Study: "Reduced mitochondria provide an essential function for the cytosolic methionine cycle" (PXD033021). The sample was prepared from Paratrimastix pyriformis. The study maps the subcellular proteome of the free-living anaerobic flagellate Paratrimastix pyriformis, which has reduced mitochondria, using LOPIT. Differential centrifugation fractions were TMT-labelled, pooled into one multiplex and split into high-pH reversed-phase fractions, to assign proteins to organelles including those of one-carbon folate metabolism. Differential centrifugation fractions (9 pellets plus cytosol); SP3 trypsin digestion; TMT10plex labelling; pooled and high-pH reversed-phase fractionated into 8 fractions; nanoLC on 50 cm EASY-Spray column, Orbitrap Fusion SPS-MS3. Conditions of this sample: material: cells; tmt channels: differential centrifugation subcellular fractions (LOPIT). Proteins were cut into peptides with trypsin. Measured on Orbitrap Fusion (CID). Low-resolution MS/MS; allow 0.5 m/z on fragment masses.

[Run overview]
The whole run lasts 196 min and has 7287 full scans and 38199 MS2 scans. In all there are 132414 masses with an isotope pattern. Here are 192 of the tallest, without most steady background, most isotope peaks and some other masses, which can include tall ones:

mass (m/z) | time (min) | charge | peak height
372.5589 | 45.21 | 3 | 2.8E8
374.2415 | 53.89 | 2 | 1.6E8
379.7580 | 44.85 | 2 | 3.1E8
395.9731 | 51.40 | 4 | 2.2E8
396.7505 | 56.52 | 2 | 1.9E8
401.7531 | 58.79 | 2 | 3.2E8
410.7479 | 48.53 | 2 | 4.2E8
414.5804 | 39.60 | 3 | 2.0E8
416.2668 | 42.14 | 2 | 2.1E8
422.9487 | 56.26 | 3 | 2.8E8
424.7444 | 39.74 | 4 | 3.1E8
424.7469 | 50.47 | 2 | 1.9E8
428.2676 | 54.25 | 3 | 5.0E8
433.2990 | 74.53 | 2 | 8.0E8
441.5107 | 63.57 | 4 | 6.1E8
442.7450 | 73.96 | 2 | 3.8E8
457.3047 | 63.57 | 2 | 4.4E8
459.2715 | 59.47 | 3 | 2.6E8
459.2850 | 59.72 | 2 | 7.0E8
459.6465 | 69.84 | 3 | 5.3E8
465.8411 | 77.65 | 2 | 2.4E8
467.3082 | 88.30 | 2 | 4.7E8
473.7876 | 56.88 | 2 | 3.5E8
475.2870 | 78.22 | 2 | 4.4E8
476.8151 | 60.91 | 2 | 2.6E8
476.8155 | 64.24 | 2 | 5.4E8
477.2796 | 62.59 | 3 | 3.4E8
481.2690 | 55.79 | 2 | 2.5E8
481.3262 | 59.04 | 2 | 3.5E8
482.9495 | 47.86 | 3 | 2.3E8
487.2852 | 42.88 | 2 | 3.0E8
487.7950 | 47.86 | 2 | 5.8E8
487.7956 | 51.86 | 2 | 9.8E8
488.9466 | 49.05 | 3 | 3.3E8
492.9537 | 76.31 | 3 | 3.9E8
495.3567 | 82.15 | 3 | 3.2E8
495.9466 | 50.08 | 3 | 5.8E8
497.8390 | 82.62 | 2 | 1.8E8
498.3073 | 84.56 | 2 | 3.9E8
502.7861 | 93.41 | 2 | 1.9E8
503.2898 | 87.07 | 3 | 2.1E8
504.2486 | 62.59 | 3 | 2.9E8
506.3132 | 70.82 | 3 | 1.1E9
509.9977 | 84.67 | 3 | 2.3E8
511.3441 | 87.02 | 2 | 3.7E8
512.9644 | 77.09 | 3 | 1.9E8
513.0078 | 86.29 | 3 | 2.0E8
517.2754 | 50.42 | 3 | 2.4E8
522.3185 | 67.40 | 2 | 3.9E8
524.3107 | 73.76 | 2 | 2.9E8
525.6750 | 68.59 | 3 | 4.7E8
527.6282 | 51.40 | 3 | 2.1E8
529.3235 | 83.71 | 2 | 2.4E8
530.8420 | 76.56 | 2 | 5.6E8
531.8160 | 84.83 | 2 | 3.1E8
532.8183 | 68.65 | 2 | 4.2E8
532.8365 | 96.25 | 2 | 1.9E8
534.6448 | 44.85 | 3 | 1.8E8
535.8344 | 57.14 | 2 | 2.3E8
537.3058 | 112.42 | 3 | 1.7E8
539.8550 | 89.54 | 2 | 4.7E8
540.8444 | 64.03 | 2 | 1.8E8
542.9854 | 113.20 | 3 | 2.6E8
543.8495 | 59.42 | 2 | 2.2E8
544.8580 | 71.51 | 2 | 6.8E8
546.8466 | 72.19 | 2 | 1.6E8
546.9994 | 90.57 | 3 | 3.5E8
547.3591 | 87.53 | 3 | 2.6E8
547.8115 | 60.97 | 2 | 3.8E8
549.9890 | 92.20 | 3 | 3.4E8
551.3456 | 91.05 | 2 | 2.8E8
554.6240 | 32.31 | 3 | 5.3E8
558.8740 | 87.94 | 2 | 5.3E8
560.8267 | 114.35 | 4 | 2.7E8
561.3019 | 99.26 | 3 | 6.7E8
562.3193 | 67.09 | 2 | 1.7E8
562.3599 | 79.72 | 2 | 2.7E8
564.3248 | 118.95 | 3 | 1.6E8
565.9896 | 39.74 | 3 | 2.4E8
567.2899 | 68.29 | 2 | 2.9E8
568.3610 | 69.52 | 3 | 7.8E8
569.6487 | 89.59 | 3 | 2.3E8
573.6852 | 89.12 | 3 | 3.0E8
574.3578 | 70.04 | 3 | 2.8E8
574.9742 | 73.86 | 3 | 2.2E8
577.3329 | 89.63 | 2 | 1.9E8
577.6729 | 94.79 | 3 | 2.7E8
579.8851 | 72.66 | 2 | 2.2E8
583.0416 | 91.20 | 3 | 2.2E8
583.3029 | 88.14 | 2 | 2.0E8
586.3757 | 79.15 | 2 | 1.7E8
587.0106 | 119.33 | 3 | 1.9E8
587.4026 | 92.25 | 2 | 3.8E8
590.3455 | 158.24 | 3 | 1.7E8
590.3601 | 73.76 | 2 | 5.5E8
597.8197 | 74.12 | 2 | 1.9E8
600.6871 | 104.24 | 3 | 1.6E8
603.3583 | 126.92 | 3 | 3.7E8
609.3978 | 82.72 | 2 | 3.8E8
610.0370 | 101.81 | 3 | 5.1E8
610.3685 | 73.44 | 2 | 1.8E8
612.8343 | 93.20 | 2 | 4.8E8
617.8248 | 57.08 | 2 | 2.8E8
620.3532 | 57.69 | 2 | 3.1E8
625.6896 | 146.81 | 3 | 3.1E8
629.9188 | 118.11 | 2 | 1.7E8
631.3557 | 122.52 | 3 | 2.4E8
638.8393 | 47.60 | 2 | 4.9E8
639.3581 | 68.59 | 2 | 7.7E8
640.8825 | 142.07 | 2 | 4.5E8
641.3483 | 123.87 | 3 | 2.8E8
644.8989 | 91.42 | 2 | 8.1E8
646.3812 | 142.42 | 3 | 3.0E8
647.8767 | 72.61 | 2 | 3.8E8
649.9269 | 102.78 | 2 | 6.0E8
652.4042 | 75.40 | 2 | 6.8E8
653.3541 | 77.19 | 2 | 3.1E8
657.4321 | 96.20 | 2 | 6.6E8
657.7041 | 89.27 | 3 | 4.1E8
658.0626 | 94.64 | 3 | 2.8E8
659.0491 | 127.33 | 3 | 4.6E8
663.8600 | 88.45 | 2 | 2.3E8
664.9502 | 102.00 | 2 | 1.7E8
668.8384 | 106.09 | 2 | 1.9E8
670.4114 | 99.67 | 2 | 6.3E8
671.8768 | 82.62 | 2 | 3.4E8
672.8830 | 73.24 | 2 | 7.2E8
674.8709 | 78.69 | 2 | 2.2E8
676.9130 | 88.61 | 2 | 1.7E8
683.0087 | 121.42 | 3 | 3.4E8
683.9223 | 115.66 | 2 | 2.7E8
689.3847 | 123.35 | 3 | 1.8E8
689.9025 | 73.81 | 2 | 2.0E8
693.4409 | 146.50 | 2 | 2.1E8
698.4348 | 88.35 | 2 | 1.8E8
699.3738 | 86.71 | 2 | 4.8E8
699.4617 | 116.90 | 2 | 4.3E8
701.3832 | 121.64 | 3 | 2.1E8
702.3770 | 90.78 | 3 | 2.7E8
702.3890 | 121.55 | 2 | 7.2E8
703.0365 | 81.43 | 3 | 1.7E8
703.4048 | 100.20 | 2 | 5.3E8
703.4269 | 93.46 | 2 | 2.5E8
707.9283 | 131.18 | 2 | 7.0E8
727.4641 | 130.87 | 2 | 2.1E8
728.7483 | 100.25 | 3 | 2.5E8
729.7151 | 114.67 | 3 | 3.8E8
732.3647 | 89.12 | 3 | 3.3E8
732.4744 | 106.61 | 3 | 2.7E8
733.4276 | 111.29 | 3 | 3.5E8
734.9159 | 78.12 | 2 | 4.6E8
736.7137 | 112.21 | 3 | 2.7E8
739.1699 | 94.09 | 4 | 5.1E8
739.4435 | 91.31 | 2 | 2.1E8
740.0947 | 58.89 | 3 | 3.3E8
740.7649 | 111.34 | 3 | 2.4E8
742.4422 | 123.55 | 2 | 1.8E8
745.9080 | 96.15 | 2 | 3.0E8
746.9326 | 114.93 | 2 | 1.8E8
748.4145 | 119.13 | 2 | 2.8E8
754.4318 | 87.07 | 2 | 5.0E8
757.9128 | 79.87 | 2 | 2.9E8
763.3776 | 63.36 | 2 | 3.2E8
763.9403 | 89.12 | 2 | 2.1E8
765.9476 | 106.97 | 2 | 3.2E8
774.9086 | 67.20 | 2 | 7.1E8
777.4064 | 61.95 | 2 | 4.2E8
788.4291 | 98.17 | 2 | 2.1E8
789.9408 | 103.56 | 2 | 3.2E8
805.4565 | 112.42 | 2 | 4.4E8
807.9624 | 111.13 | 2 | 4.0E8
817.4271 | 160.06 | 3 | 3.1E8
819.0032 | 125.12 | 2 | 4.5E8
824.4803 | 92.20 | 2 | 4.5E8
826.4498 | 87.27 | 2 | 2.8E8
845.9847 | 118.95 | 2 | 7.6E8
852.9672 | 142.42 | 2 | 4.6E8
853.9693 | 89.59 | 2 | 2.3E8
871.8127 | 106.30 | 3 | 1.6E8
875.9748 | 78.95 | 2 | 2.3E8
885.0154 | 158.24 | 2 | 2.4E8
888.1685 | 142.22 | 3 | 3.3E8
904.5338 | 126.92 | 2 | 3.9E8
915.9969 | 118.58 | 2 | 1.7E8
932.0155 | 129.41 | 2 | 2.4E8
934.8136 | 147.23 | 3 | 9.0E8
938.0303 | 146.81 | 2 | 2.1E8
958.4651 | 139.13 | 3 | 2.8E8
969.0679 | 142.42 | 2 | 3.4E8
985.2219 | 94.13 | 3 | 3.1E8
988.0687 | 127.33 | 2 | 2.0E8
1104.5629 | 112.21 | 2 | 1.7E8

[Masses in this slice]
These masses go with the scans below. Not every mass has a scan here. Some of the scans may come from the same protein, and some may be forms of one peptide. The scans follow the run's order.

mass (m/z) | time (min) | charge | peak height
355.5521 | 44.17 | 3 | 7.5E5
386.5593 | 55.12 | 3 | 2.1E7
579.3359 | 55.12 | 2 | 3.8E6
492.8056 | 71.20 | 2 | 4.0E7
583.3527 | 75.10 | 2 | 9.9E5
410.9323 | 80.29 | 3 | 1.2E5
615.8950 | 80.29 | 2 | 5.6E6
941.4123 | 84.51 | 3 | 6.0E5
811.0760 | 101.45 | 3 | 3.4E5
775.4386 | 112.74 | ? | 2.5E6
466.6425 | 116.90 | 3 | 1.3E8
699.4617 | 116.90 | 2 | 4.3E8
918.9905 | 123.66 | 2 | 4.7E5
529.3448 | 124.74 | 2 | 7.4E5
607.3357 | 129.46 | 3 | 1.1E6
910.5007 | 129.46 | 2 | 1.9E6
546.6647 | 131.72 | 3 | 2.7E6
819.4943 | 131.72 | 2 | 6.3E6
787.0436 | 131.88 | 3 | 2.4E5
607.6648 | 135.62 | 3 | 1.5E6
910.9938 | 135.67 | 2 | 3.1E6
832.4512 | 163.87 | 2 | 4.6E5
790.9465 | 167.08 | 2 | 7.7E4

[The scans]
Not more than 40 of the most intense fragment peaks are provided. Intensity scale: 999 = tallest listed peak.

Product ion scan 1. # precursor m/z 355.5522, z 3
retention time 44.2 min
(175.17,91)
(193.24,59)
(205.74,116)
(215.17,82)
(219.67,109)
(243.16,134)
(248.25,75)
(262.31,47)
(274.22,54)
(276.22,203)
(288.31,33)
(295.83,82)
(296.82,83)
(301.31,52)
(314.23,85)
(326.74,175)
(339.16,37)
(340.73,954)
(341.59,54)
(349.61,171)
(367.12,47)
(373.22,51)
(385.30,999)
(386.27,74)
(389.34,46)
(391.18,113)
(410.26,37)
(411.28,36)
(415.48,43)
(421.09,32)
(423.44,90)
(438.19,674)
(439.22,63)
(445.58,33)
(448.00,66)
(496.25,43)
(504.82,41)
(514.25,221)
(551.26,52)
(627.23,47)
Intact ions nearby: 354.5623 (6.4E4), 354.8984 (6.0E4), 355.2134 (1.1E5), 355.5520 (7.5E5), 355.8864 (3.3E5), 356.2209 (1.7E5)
Annotated peaks:
175.17,y1
288.31,y2
385.30,y3
514.25,y4
314.23,y5^2
301.31,b1
438.19,b2
219.67,b2^2
551.26,b3
276.22,b3^2
340.73,b4^2
389.34,b5^2
410.26,a2
349.61,precursor-H2O^3
386.27,y3 iso1
439.22,b2 iso1
Candidates, best first:
* [+229.1629]-AHLEPIR: 90%
* [+229.1629]-AHLEPLR: 10%

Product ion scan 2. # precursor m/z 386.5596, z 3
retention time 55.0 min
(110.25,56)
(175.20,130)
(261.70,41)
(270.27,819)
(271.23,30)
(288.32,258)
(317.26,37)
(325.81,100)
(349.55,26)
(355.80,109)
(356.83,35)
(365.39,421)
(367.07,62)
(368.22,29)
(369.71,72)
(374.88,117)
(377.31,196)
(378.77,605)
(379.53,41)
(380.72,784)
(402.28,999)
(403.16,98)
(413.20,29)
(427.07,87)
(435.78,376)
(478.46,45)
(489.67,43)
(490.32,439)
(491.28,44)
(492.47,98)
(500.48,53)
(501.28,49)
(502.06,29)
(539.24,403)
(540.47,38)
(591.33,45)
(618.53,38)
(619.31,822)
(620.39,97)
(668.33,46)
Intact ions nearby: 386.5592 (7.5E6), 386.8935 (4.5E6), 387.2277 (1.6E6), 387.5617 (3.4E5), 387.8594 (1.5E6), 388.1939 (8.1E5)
Annotated peaks:
175.20,y1
288.32,y2
402.28,y3
539.24,y4
270.27,y4^2
668.33,y5
377.31,b1
490.32,b2
619.31,b3
378.77,b4^2
435.78,b5^2
492.47,b6^2
325.81,y5-H2O^2
591.33,a3
380.72,precursor-H2O^3
110.25,Imm-H
403.16,y3 iso1
491.28,b2 iso1
620.39,b3 iso1
Candidates, best first:
* [+229.1629]-FLEHNIR: 99%

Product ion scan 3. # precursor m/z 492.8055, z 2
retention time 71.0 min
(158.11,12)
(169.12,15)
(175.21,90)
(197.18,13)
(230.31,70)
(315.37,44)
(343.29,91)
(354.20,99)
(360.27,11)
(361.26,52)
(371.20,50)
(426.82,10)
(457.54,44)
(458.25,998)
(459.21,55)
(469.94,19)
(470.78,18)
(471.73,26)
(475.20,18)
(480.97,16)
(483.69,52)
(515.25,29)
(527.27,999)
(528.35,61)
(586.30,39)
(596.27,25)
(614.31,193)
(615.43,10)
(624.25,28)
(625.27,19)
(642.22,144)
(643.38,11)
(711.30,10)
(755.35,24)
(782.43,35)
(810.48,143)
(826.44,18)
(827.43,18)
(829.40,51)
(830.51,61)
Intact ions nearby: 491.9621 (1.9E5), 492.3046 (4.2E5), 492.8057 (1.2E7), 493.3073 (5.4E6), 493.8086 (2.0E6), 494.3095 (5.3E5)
Annotated peaks:
175.21,y1
371.20,y3
527.27,y5
642.22,y6
343.29,b1
458.25,b2
515.25,b3
614.31,b4
810.48,b6
354.20,y3-NH3
624.25,y6-H2O
596.27,b4-H2O
315.37,a1
586.30,a4
782.43,a6
483.69,precursor-H2O^2
459.21,b2 iso1
528.35,y5 iso1
615.43,b4 iso1
643.38,y6 iso1
Candidates, best first:
* [+229.1629]-LN[+0.9840]GVPVR: 98%

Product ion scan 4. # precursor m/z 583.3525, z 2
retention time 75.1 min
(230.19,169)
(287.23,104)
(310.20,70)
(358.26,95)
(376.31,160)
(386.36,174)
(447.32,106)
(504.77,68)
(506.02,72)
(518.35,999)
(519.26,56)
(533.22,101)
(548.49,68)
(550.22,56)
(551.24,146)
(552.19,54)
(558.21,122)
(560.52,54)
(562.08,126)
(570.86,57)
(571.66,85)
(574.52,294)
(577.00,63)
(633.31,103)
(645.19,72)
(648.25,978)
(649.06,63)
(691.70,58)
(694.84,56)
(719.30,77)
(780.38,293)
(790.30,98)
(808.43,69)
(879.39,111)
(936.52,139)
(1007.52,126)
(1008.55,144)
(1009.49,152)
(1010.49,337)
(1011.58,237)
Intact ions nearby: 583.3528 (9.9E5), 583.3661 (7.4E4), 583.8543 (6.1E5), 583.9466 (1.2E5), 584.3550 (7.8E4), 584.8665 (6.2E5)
Annotated peaks:
376.31,y1
447.32,y2
518.35,y3
633.31,y4
780.38,y5
879.39,y6
287.23,b1
386.36,b2
533.22,b3
648.25,b4
719.30,b5
790.30,b6
358.26,a2 or y1-H2O
574.52,precursor-H2O^2
519.26,y3 iso1
649.06,b4 iso1
Candidates, best first:
* [+229.1629]-GVFDAAK[+229.1629]: 99%

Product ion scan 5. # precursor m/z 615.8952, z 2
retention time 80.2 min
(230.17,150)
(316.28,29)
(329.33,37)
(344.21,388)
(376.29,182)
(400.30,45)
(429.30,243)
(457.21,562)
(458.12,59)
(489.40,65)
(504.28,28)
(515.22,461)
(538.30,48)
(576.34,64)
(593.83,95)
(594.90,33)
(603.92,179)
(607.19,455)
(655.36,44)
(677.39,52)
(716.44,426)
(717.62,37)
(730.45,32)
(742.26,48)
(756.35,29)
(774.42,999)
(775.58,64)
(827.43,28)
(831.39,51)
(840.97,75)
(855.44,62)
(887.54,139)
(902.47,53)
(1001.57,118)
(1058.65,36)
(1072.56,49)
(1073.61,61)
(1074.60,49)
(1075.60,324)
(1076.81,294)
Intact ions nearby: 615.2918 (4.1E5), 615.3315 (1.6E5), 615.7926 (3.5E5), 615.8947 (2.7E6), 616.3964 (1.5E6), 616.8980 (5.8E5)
Annotated peaks:
376.29,y1
489.40,y2
576.34,y3
677.39,y4
774.42,y5
887.54,y6
344.21,b1
457.21,b2
655.36,b4
742.26,b5
855.44,b6
756.35,y5-H2O
316.28,a1
429.30,a2
827.43,a6
607.19,precursor-H2O^2
458.12,b2 iso1
775.58,y5 iso1
Candidates, best first:
* [+229.1629]-NLPTSLK[+229.1629]: 99%

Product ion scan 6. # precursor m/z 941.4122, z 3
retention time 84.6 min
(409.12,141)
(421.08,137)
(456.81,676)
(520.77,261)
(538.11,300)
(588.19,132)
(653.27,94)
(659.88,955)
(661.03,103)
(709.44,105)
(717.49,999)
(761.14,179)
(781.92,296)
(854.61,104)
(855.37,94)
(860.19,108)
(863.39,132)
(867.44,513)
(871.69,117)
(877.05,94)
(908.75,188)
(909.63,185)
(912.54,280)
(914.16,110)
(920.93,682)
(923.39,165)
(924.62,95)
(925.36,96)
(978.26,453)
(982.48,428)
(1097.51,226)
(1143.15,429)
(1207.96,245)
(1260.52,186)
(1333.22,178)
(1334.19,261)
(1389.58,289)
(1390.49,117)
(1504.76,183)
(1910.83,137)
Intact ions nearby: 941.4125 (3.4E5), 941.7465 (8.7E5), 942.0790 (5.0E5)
Annotated peaks:
409.12,y3
653.27,y5
867.44,y7
982.48,y8
1097.51,y9
1260.52,y10
1389.58,y11
1504.76,y12
1910.83,y15
912.54,b7
456.81,b7^2
520.77,b8^2
659.88,b10^2
717.49,b11^2
781.92,b12^2
863.39,b13^2
920.93,b14^2
978.26,b15^2
1143.15,b18^2
1207.96,b19^2
709.44,b5-NH3
854.61,b13-H2O^2
1390.49,y11 iso1
Candidates, best first:
* [+229.1629]-GRPGEADQYDDEYDDTLDEYAR: 99%

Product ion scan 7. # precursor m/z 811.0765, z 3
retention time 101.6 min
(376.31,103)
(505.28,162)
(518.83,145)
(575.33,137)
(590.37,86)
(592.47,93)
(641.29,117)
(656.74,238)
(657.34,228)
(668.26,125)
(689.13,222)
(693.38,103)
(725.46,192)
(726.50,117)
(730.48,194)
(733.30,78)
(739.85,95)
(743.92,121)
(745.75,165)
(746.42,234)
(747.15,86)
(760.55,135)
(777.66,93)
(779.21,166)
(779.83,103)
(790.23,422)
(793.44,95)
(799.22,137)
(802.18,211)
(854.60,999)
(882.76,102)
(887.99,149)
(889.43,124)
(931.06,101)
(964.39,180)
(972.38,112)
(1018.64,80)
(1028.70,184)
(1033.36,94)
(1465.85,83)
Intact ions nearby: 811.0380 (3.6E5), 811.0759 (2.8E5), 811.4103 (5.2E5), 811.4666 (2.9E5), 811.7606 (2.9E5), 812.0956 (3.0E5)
Annotated peaks:
376.31,y1
505.28,y2
668.26,y3
725.46,y4
972.38,y6
518.83,b7^2
592.47,b8^2
656.74,b9^2
730.48,b10^2
882.76,b13^2
964.39,b14^2
1028.70,b15^2
1018.64,b7-H2O
726.50,y4 iso1
Candidates, best first:
* [+229.1629]-NHNVTQLFEFC[+57.0215]SGYEK[+229.1629]: 99%

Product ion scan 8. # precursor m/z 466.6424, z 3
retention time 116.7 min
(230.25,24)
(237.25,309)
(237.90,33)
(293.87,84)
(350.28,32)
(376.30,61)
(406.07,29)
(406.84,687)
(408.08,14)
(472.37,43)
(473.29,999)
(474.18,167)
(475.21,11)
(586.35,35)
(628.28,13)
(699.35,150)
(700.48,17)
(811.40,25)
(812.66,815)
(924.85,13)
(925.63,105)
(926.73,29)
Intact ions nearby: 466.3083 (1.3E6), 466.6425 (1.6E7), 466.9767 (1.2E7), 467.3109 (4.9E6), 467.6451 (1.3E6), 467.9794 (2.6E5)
Annotated peaks:
376.30,y1
473.29,y2
237.25,y2^2
586.35,y3
293.87,y3^2
628.28,b4
812.66,b6
406.84,b6^2
925.63,b7
699.35,b5 or y4
474.18,y2 iso1
926.73,b7 iso1
Candidates, best first:
* [+229.1629]-VLDAALLPK[+229.1629]: 99%

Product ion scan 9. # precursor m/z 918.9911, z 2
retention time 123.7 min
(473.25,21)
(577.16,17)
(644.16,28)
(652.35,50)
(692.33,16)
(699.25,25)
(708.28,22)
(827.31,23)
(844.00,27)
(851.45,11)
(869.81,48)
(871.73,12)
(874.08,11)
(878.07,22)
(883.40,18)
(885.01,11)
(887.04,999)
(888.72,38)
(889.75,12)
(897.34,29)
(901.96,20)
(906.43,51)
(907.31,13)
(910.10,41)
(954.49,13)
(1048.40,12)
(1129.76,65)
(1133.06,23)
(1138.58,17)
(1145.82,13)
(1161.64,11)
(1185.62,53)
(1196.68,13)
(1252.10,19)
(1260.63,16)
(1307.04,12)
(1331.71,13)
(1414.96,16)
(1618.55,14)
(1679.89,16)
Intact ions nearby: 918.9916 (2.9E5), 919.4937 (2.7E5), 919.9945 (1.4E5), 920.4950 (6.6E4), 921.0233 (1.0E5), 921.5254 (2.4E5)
Annotated peaks:
1129.76,y10
708.28,b4
1260.63,b9
910.10,precursor-H2O^2
Candidates, best first:
* [+229.1629]-EM[+15.9949]SN[+0.9840]NLLLVTGPFR: 55%
* none of these: 45%

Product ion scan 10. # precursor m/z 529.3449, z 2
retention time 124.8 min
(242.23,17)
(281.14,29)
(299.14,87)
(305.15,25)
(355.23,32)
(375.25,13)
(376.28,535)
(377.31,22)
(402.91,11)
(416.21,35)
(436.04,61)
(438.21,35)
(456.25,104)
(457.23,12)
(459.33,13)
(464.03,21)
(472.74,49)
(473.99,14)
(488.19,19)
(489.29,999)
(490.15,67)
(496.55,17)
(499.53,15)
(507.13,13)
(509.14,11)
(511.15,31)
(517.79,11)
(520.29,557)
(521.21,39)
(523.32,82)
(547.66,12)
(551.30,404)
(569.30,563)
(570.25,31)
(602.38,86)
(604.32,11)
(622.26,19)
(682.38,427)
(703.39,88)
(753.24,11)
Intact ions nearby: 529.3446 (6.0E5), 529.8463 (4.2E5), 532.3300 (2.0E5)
Annotated peaks:
376.28,y1
489.29,y2
602.38,y3
703.39,y4
416.21,y5^2
472.74,y6^2
355.23,b3
456.25,b4
569.30,b5
682.38,b6
438.21,b4-H2O
551.30,b5-H2O
520.29,precursor-H2O^2
377.31,y1 iso1
457.23,b4 iso1
490.15,y2 iso1
570.25,b5 iso1
Candidates, best first:
* [+42.0106]-ALQTLIK[+229.1629]: 99%

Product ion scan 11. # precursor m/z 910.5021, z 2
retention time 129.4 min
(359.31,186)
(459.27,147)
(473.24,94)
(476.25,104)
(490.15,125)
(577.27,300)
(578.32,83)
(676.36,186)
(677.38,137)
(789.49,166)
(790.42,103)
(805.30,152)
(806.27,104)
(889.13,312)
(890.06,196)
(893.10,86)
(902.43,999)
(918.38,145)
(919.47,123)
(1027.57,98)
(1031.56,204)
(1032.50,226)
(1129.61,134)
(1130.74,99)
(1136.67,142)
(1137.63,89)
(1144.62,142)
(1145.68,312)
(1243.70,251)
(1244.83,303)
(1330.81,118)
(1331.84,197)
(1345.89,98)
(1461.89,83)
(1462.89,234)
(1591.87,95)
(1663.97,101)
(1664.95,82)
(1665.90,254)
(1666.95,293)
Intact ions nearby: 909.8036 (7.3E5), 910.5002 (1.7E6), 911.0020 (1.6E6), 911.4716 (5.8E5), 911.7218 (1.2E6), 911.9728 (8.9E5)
Annotated peaks:
476.25,y4
676.36,y6
789.49,y7
902.43,y8
1129.61,y10
1330.81,y12
1461.89,y13
359.31,b1
490.15,b2
805.30,b5
918.38,b6
1031.56,b7
1144.62,b8
459.27,y4-NH3
473.24,b2-NH3
577.27,y5 or b3
1243.70,y11 or b9
790.42,y7 iso1
1130.74,y10 iso1
Candidates, best first:
* [+229.1629]-EMSNNLLLVTGPFR: 99%

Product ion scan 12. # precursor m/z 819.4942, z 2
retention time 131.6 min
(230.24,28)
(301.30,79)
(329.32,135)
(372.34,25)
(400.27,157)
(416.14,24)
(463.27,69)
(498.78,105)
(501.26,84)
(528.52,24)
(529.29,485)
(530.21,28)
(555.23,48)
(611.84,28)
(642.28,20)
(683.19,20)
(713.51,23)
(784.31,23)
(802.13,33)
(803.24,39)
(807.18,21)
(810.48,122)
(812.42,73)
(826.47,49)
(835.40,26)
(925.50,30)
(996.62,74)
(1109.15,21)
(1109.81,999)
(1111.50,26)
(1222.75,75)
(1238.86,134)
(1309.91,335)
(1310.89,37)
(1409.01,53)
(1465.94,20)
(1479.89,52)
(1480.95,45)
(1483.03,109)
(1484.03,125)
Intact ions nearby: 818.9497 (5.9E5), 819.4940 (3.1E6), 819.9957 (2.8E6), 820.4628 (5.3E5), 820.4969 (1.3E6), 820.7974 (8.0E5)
Annotated peaks:
416.14,y4
642.28,y6
713.51,y7
826.47,y8
1109.81,y11
1238.86,y12
1309.91,y13
329.32,b1
400.27,b2
812.42,b6
925.50,b7
996.62,b8
1222.75,b10
301.30,a1
372.34,a2
501.26,a3
529.29,y5 or b3
810.48,precursor-H2O^2
1310.89,y13 iso1
Candidates, best first:
* [+229.1629]-VAEPGQ[+0.9840]IAIILAGR: 98%

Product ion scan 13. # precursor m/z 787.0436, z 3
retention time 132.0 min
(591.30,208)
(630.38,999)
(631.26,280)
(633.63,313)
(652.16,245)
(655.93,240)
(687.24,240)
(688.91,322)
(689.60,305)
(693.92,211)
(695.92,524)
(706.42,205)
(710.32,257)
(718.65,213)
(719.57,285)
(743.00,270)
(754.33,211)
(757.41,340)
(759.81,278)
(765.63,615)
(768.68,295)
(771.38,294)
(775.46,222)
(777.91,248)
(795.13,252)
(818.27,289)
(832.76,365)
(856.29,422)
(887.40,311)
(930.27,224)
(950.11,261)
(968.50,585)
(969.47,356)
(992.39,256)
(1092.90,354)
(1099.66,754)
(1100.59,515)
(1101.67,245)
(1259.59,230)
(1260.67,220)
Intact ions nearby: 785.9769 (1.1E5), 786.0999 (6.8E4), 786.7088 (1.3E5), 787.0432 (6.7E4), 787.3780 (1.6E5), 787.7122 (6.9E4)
Annotated peaks: -
Candidates, best first: unknown

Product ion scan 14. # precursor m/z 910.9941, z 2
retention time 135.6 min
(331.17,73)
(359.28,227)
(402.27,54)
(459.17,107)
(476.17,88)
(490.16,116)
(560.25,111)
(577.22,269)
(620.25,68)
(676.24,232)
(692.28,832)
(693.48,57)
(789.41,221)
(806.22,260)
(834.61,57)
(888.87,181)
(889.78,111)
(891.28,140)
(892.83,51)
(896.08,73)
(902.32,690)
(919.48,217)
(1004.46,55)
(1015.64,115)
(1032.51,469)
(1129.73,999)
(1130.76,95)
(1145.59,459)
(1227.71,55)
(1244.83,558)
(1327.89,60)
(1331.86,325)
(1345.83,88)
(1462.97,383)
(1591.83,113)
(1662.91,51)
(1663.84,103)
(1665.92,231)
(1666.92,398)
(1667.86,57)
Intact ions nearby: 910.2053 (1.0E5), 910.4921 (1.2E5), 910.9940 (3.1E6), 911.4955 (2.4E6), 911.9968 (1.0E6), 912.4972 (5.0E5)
Relative to scan 11, the neutral mass is about 0.98 Da heavier. Recurring here: scan 11's b1, b2, y4, y6, y7 and y10.
Annotated peaks:
476.17,y4
676.24,y6
789.41,y7
1015.64,y9
1129.73,y10
1244.83,y11
1331.86,y12
1462.97,y13
359.28,b1
490.16,b2
692.28,b4
806.22,b5
919.48,b6
1032.51,b7
1145.59,b8
1345.83,b10
402.27,y3-NH3
459.17,y4-NH3
1327.89,b10-H2O
331.17,a1
891.28,a6
1004.46,a7
560.25,y5-NH3 or b3-NH3
577.22,b3 or y5
1130.76,y10 iso1
Candidates, best first:
* [+229.1629]-EMSN[+0.9840]NLLLVTGPFR: 95%

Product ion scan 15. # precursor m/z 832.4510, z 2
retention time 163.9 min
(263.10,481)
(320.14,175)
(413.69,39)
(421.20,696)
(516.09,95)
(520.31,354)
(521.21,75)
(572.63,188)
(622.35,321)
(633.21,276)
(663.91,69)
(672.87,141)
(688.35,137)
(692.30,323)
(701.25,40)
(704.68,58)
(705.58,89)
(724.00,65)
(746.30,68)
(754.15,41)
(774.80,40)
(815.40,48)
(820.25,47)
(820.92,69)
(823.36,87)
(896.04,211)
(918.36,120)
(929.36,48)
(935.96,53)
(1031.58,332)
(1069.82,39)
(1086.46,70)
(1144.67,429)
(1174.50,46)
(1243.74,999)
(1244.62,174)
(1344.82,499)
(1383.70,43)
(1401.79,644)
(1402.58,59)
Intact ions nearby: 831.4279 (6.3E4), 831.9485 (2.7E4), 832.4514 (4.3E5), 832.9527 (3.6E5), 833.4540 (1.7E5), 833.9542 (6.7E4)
Relative to scan 11, this peptide measures about 156.10 Da lighter. Recurring here: that scan's b6, b7 and b8. Moved by the same mass: that scan's y4 to 320.14 (y3 here), y6 to 520.31 (y5 here), y7 to 633.21 (y6 here).
Annotated peaks:
263.10,y2
320.14,y3
421.20,y4
520.31,y5
633.21,y6
918.36,b6
1031.58,b7
1144.67,b8
1243.74,b9
1344.82,b10
1401.79,b11
1383.70,b11-H2O
823.36,precursor-H2O^2
521.21,y5 iso1
1244.62,b9 iso1
Candidates, best first:
* [+229.1629]-EMSNNLLLVTGPF: 99%

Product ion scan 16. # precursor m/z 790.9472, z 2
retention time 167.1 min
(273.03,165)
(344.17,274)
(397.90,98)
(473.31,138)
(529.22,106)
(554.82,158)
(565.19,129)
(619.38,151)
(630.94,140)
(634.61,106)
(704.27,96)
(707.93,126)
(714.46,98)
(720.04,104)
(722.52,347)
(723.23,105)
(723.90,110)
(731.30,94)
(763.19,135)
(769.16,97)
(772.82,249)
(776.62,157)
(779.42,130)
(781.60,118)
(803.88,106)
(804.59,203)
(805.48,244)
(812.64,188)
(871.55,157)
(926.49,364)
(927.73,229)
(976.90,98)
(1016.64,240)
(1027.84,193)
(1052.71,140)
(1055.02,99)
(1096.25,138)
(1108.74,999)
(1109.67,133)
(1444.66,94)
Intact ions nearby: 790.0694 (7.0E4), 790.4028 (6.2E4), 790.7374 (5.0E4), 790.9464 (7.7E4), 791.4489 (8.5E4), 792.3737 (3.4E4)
Annotated peaks:
529.22,y5
1108.74,y11
554.82,y11^2
619.38,y12^2
273.03,b2
344.17,b3
473.31,b4
1052.71,b10
1109.67,y11 iso1
Candidates, best first:
* [+42.0106]-MVAEPGQIAIILAGR: 90%

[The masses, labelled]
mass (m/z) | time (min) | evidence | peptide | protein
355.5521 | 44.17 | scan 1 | [+229.1629]-AHLEPIR | Activating signal cointegrator complex subunit 2 (A0ABQ8UNR8)
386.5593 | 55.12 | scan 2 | [+229.1629]-FLEHNIR | RNA helicase (A0ABQ8UQV3)
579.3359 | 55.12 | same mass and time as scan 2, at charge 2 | [+229.1629]-FLEHNIR | RNA helicase (A0ABQ8UQV3)
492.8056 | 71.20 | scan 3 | [+229.1629]-LN[+0.9840]GVPVR | 60S ribosomal protein L6-B (A0ABQ8UDH0)
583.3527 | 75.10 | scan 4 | [+229.1629]-GVFDAAK[+229.1629] | Activating signal cointegrator complex subunit 2 (A0ABQ8UNR8)
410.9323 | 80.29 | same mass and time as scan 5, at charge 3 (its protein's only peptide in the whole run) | [+229.1629]-NLPTSLK[+229.1629] | Pre-mRNA-processing factor 6 (A0ABQ8U8E7) (rests on one peptide)
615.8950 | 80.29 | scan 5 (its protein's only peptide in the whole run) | [+229.1629]-NLPTSLK[+229.1629] | Pre-mRNA-processing factor 6 (A0ABQ8U8E7) (rests on one peptide)
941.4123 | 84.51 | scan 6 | [+229.1629]-GRPGEADQYDDEYDDTLDEYAR | Activating signal cointegrator complex subunit 2 (A0ABQ8UNR8)
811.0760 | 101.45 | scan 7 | [+229.1629]-NHNVTQLFEFC[+57.0215]SGYEK[+229.1629] | RNA helicase (A0ABQ8UQV3)
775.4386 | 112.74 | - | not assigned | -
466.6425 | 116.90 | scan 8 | [+229.1629]-VLDAALLPK[+229.1629] | 60S ribosomal protein L6-B (A0ABQ8UDH0)
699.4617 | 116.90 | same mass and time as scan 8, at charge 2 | [+229.1629]-VLDAALLPK[+229.1629] | 60S ribosomal protein L6-B (A0ABQ8UDH0)
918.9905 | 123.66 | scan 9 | [+229.1629]-EM[+15.9949]SN[+0.9840]NLLLVTGPFR (uncertain) | 60S ribosomal protein L6-B (A0ABQ8UDH0), if the peptide is right
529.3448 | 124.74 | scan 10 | [+42.0106]-ALQTLIK[+229.1629] | Activating signal cointegrator complex subunit 2 (A0ABQ8UNR8)
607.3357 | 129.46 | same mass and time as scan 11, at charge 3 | [+229.1629]-EMSNNLLLVTGPFR | 60S ribosomal protein L6-B (A0ABQ8UDH0)
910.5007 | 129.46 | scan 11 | [+229.1629]-EMSNNLLLVTGPFR | 60S ribosomal protein L6-B (A0ABQ8UDH0)
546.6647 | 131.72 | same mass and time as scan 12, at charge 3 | [+229.1629]-VAEPGQ[+0.9840]IAIILAGR | 60S ribosomal protein L6-B (A0ABQ8UDH0)
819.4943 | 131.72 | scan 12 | [+229.1629]-VAEPGQ[+0.9840]IAIILAGR | 60S ribosomal protein L6-B (A0ABQ8UDH0)
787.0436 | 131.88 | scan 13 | not assigned | -
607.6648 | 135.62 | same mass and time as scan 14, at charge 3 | [+229.1629]-EMSN[+0.9840]NLLLVTGPFR | 60S ribosomal protein L6-B (A0ABQ8UDH0)
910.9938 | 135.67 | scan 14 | [+229.1629]-EMSN[+0.9840]NLLLVTGPFR | 60S ribosomal protein L6-B (A0ABQ8UDH0)
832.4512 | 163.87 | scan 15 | [+229.1629]-EMSNNLLLVTGPF | 60S ribosomal protein L6-B (A0ABQ8UDH0)
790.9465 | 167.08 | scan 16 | [+42.0106]-MVAEPGQIAIILAGR | 60S ribosomal protein L6-B (A0ABQ8UDH0)

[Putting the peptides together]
- Scans 1, 4, 6 and 10: 4 peptides of Activating signal cointegrator complex subunit 2 (PAPYR_3510, A0ABQ8UNR8). These scans cover residues 2-8, 138-144, 288-294 and 683-704 of its 727 residues.
- Scans 2 and 7: 2 peptides of RNA helicase (PAPYR_3459, A0ABQ8UQV3). These scans cover residues 382-397 and 404-410 of its 647 residues.
- Scans 3, 8, 11, 12, 14, 15 and 16: 6 peptides of 60S ribosomal protein L6-B (PAPYR_9642, A0ABQ8UDH0). These scans cover residues 1-15, 26-46 and 110-118 of its 145 residues. Scan 9 may belong here too.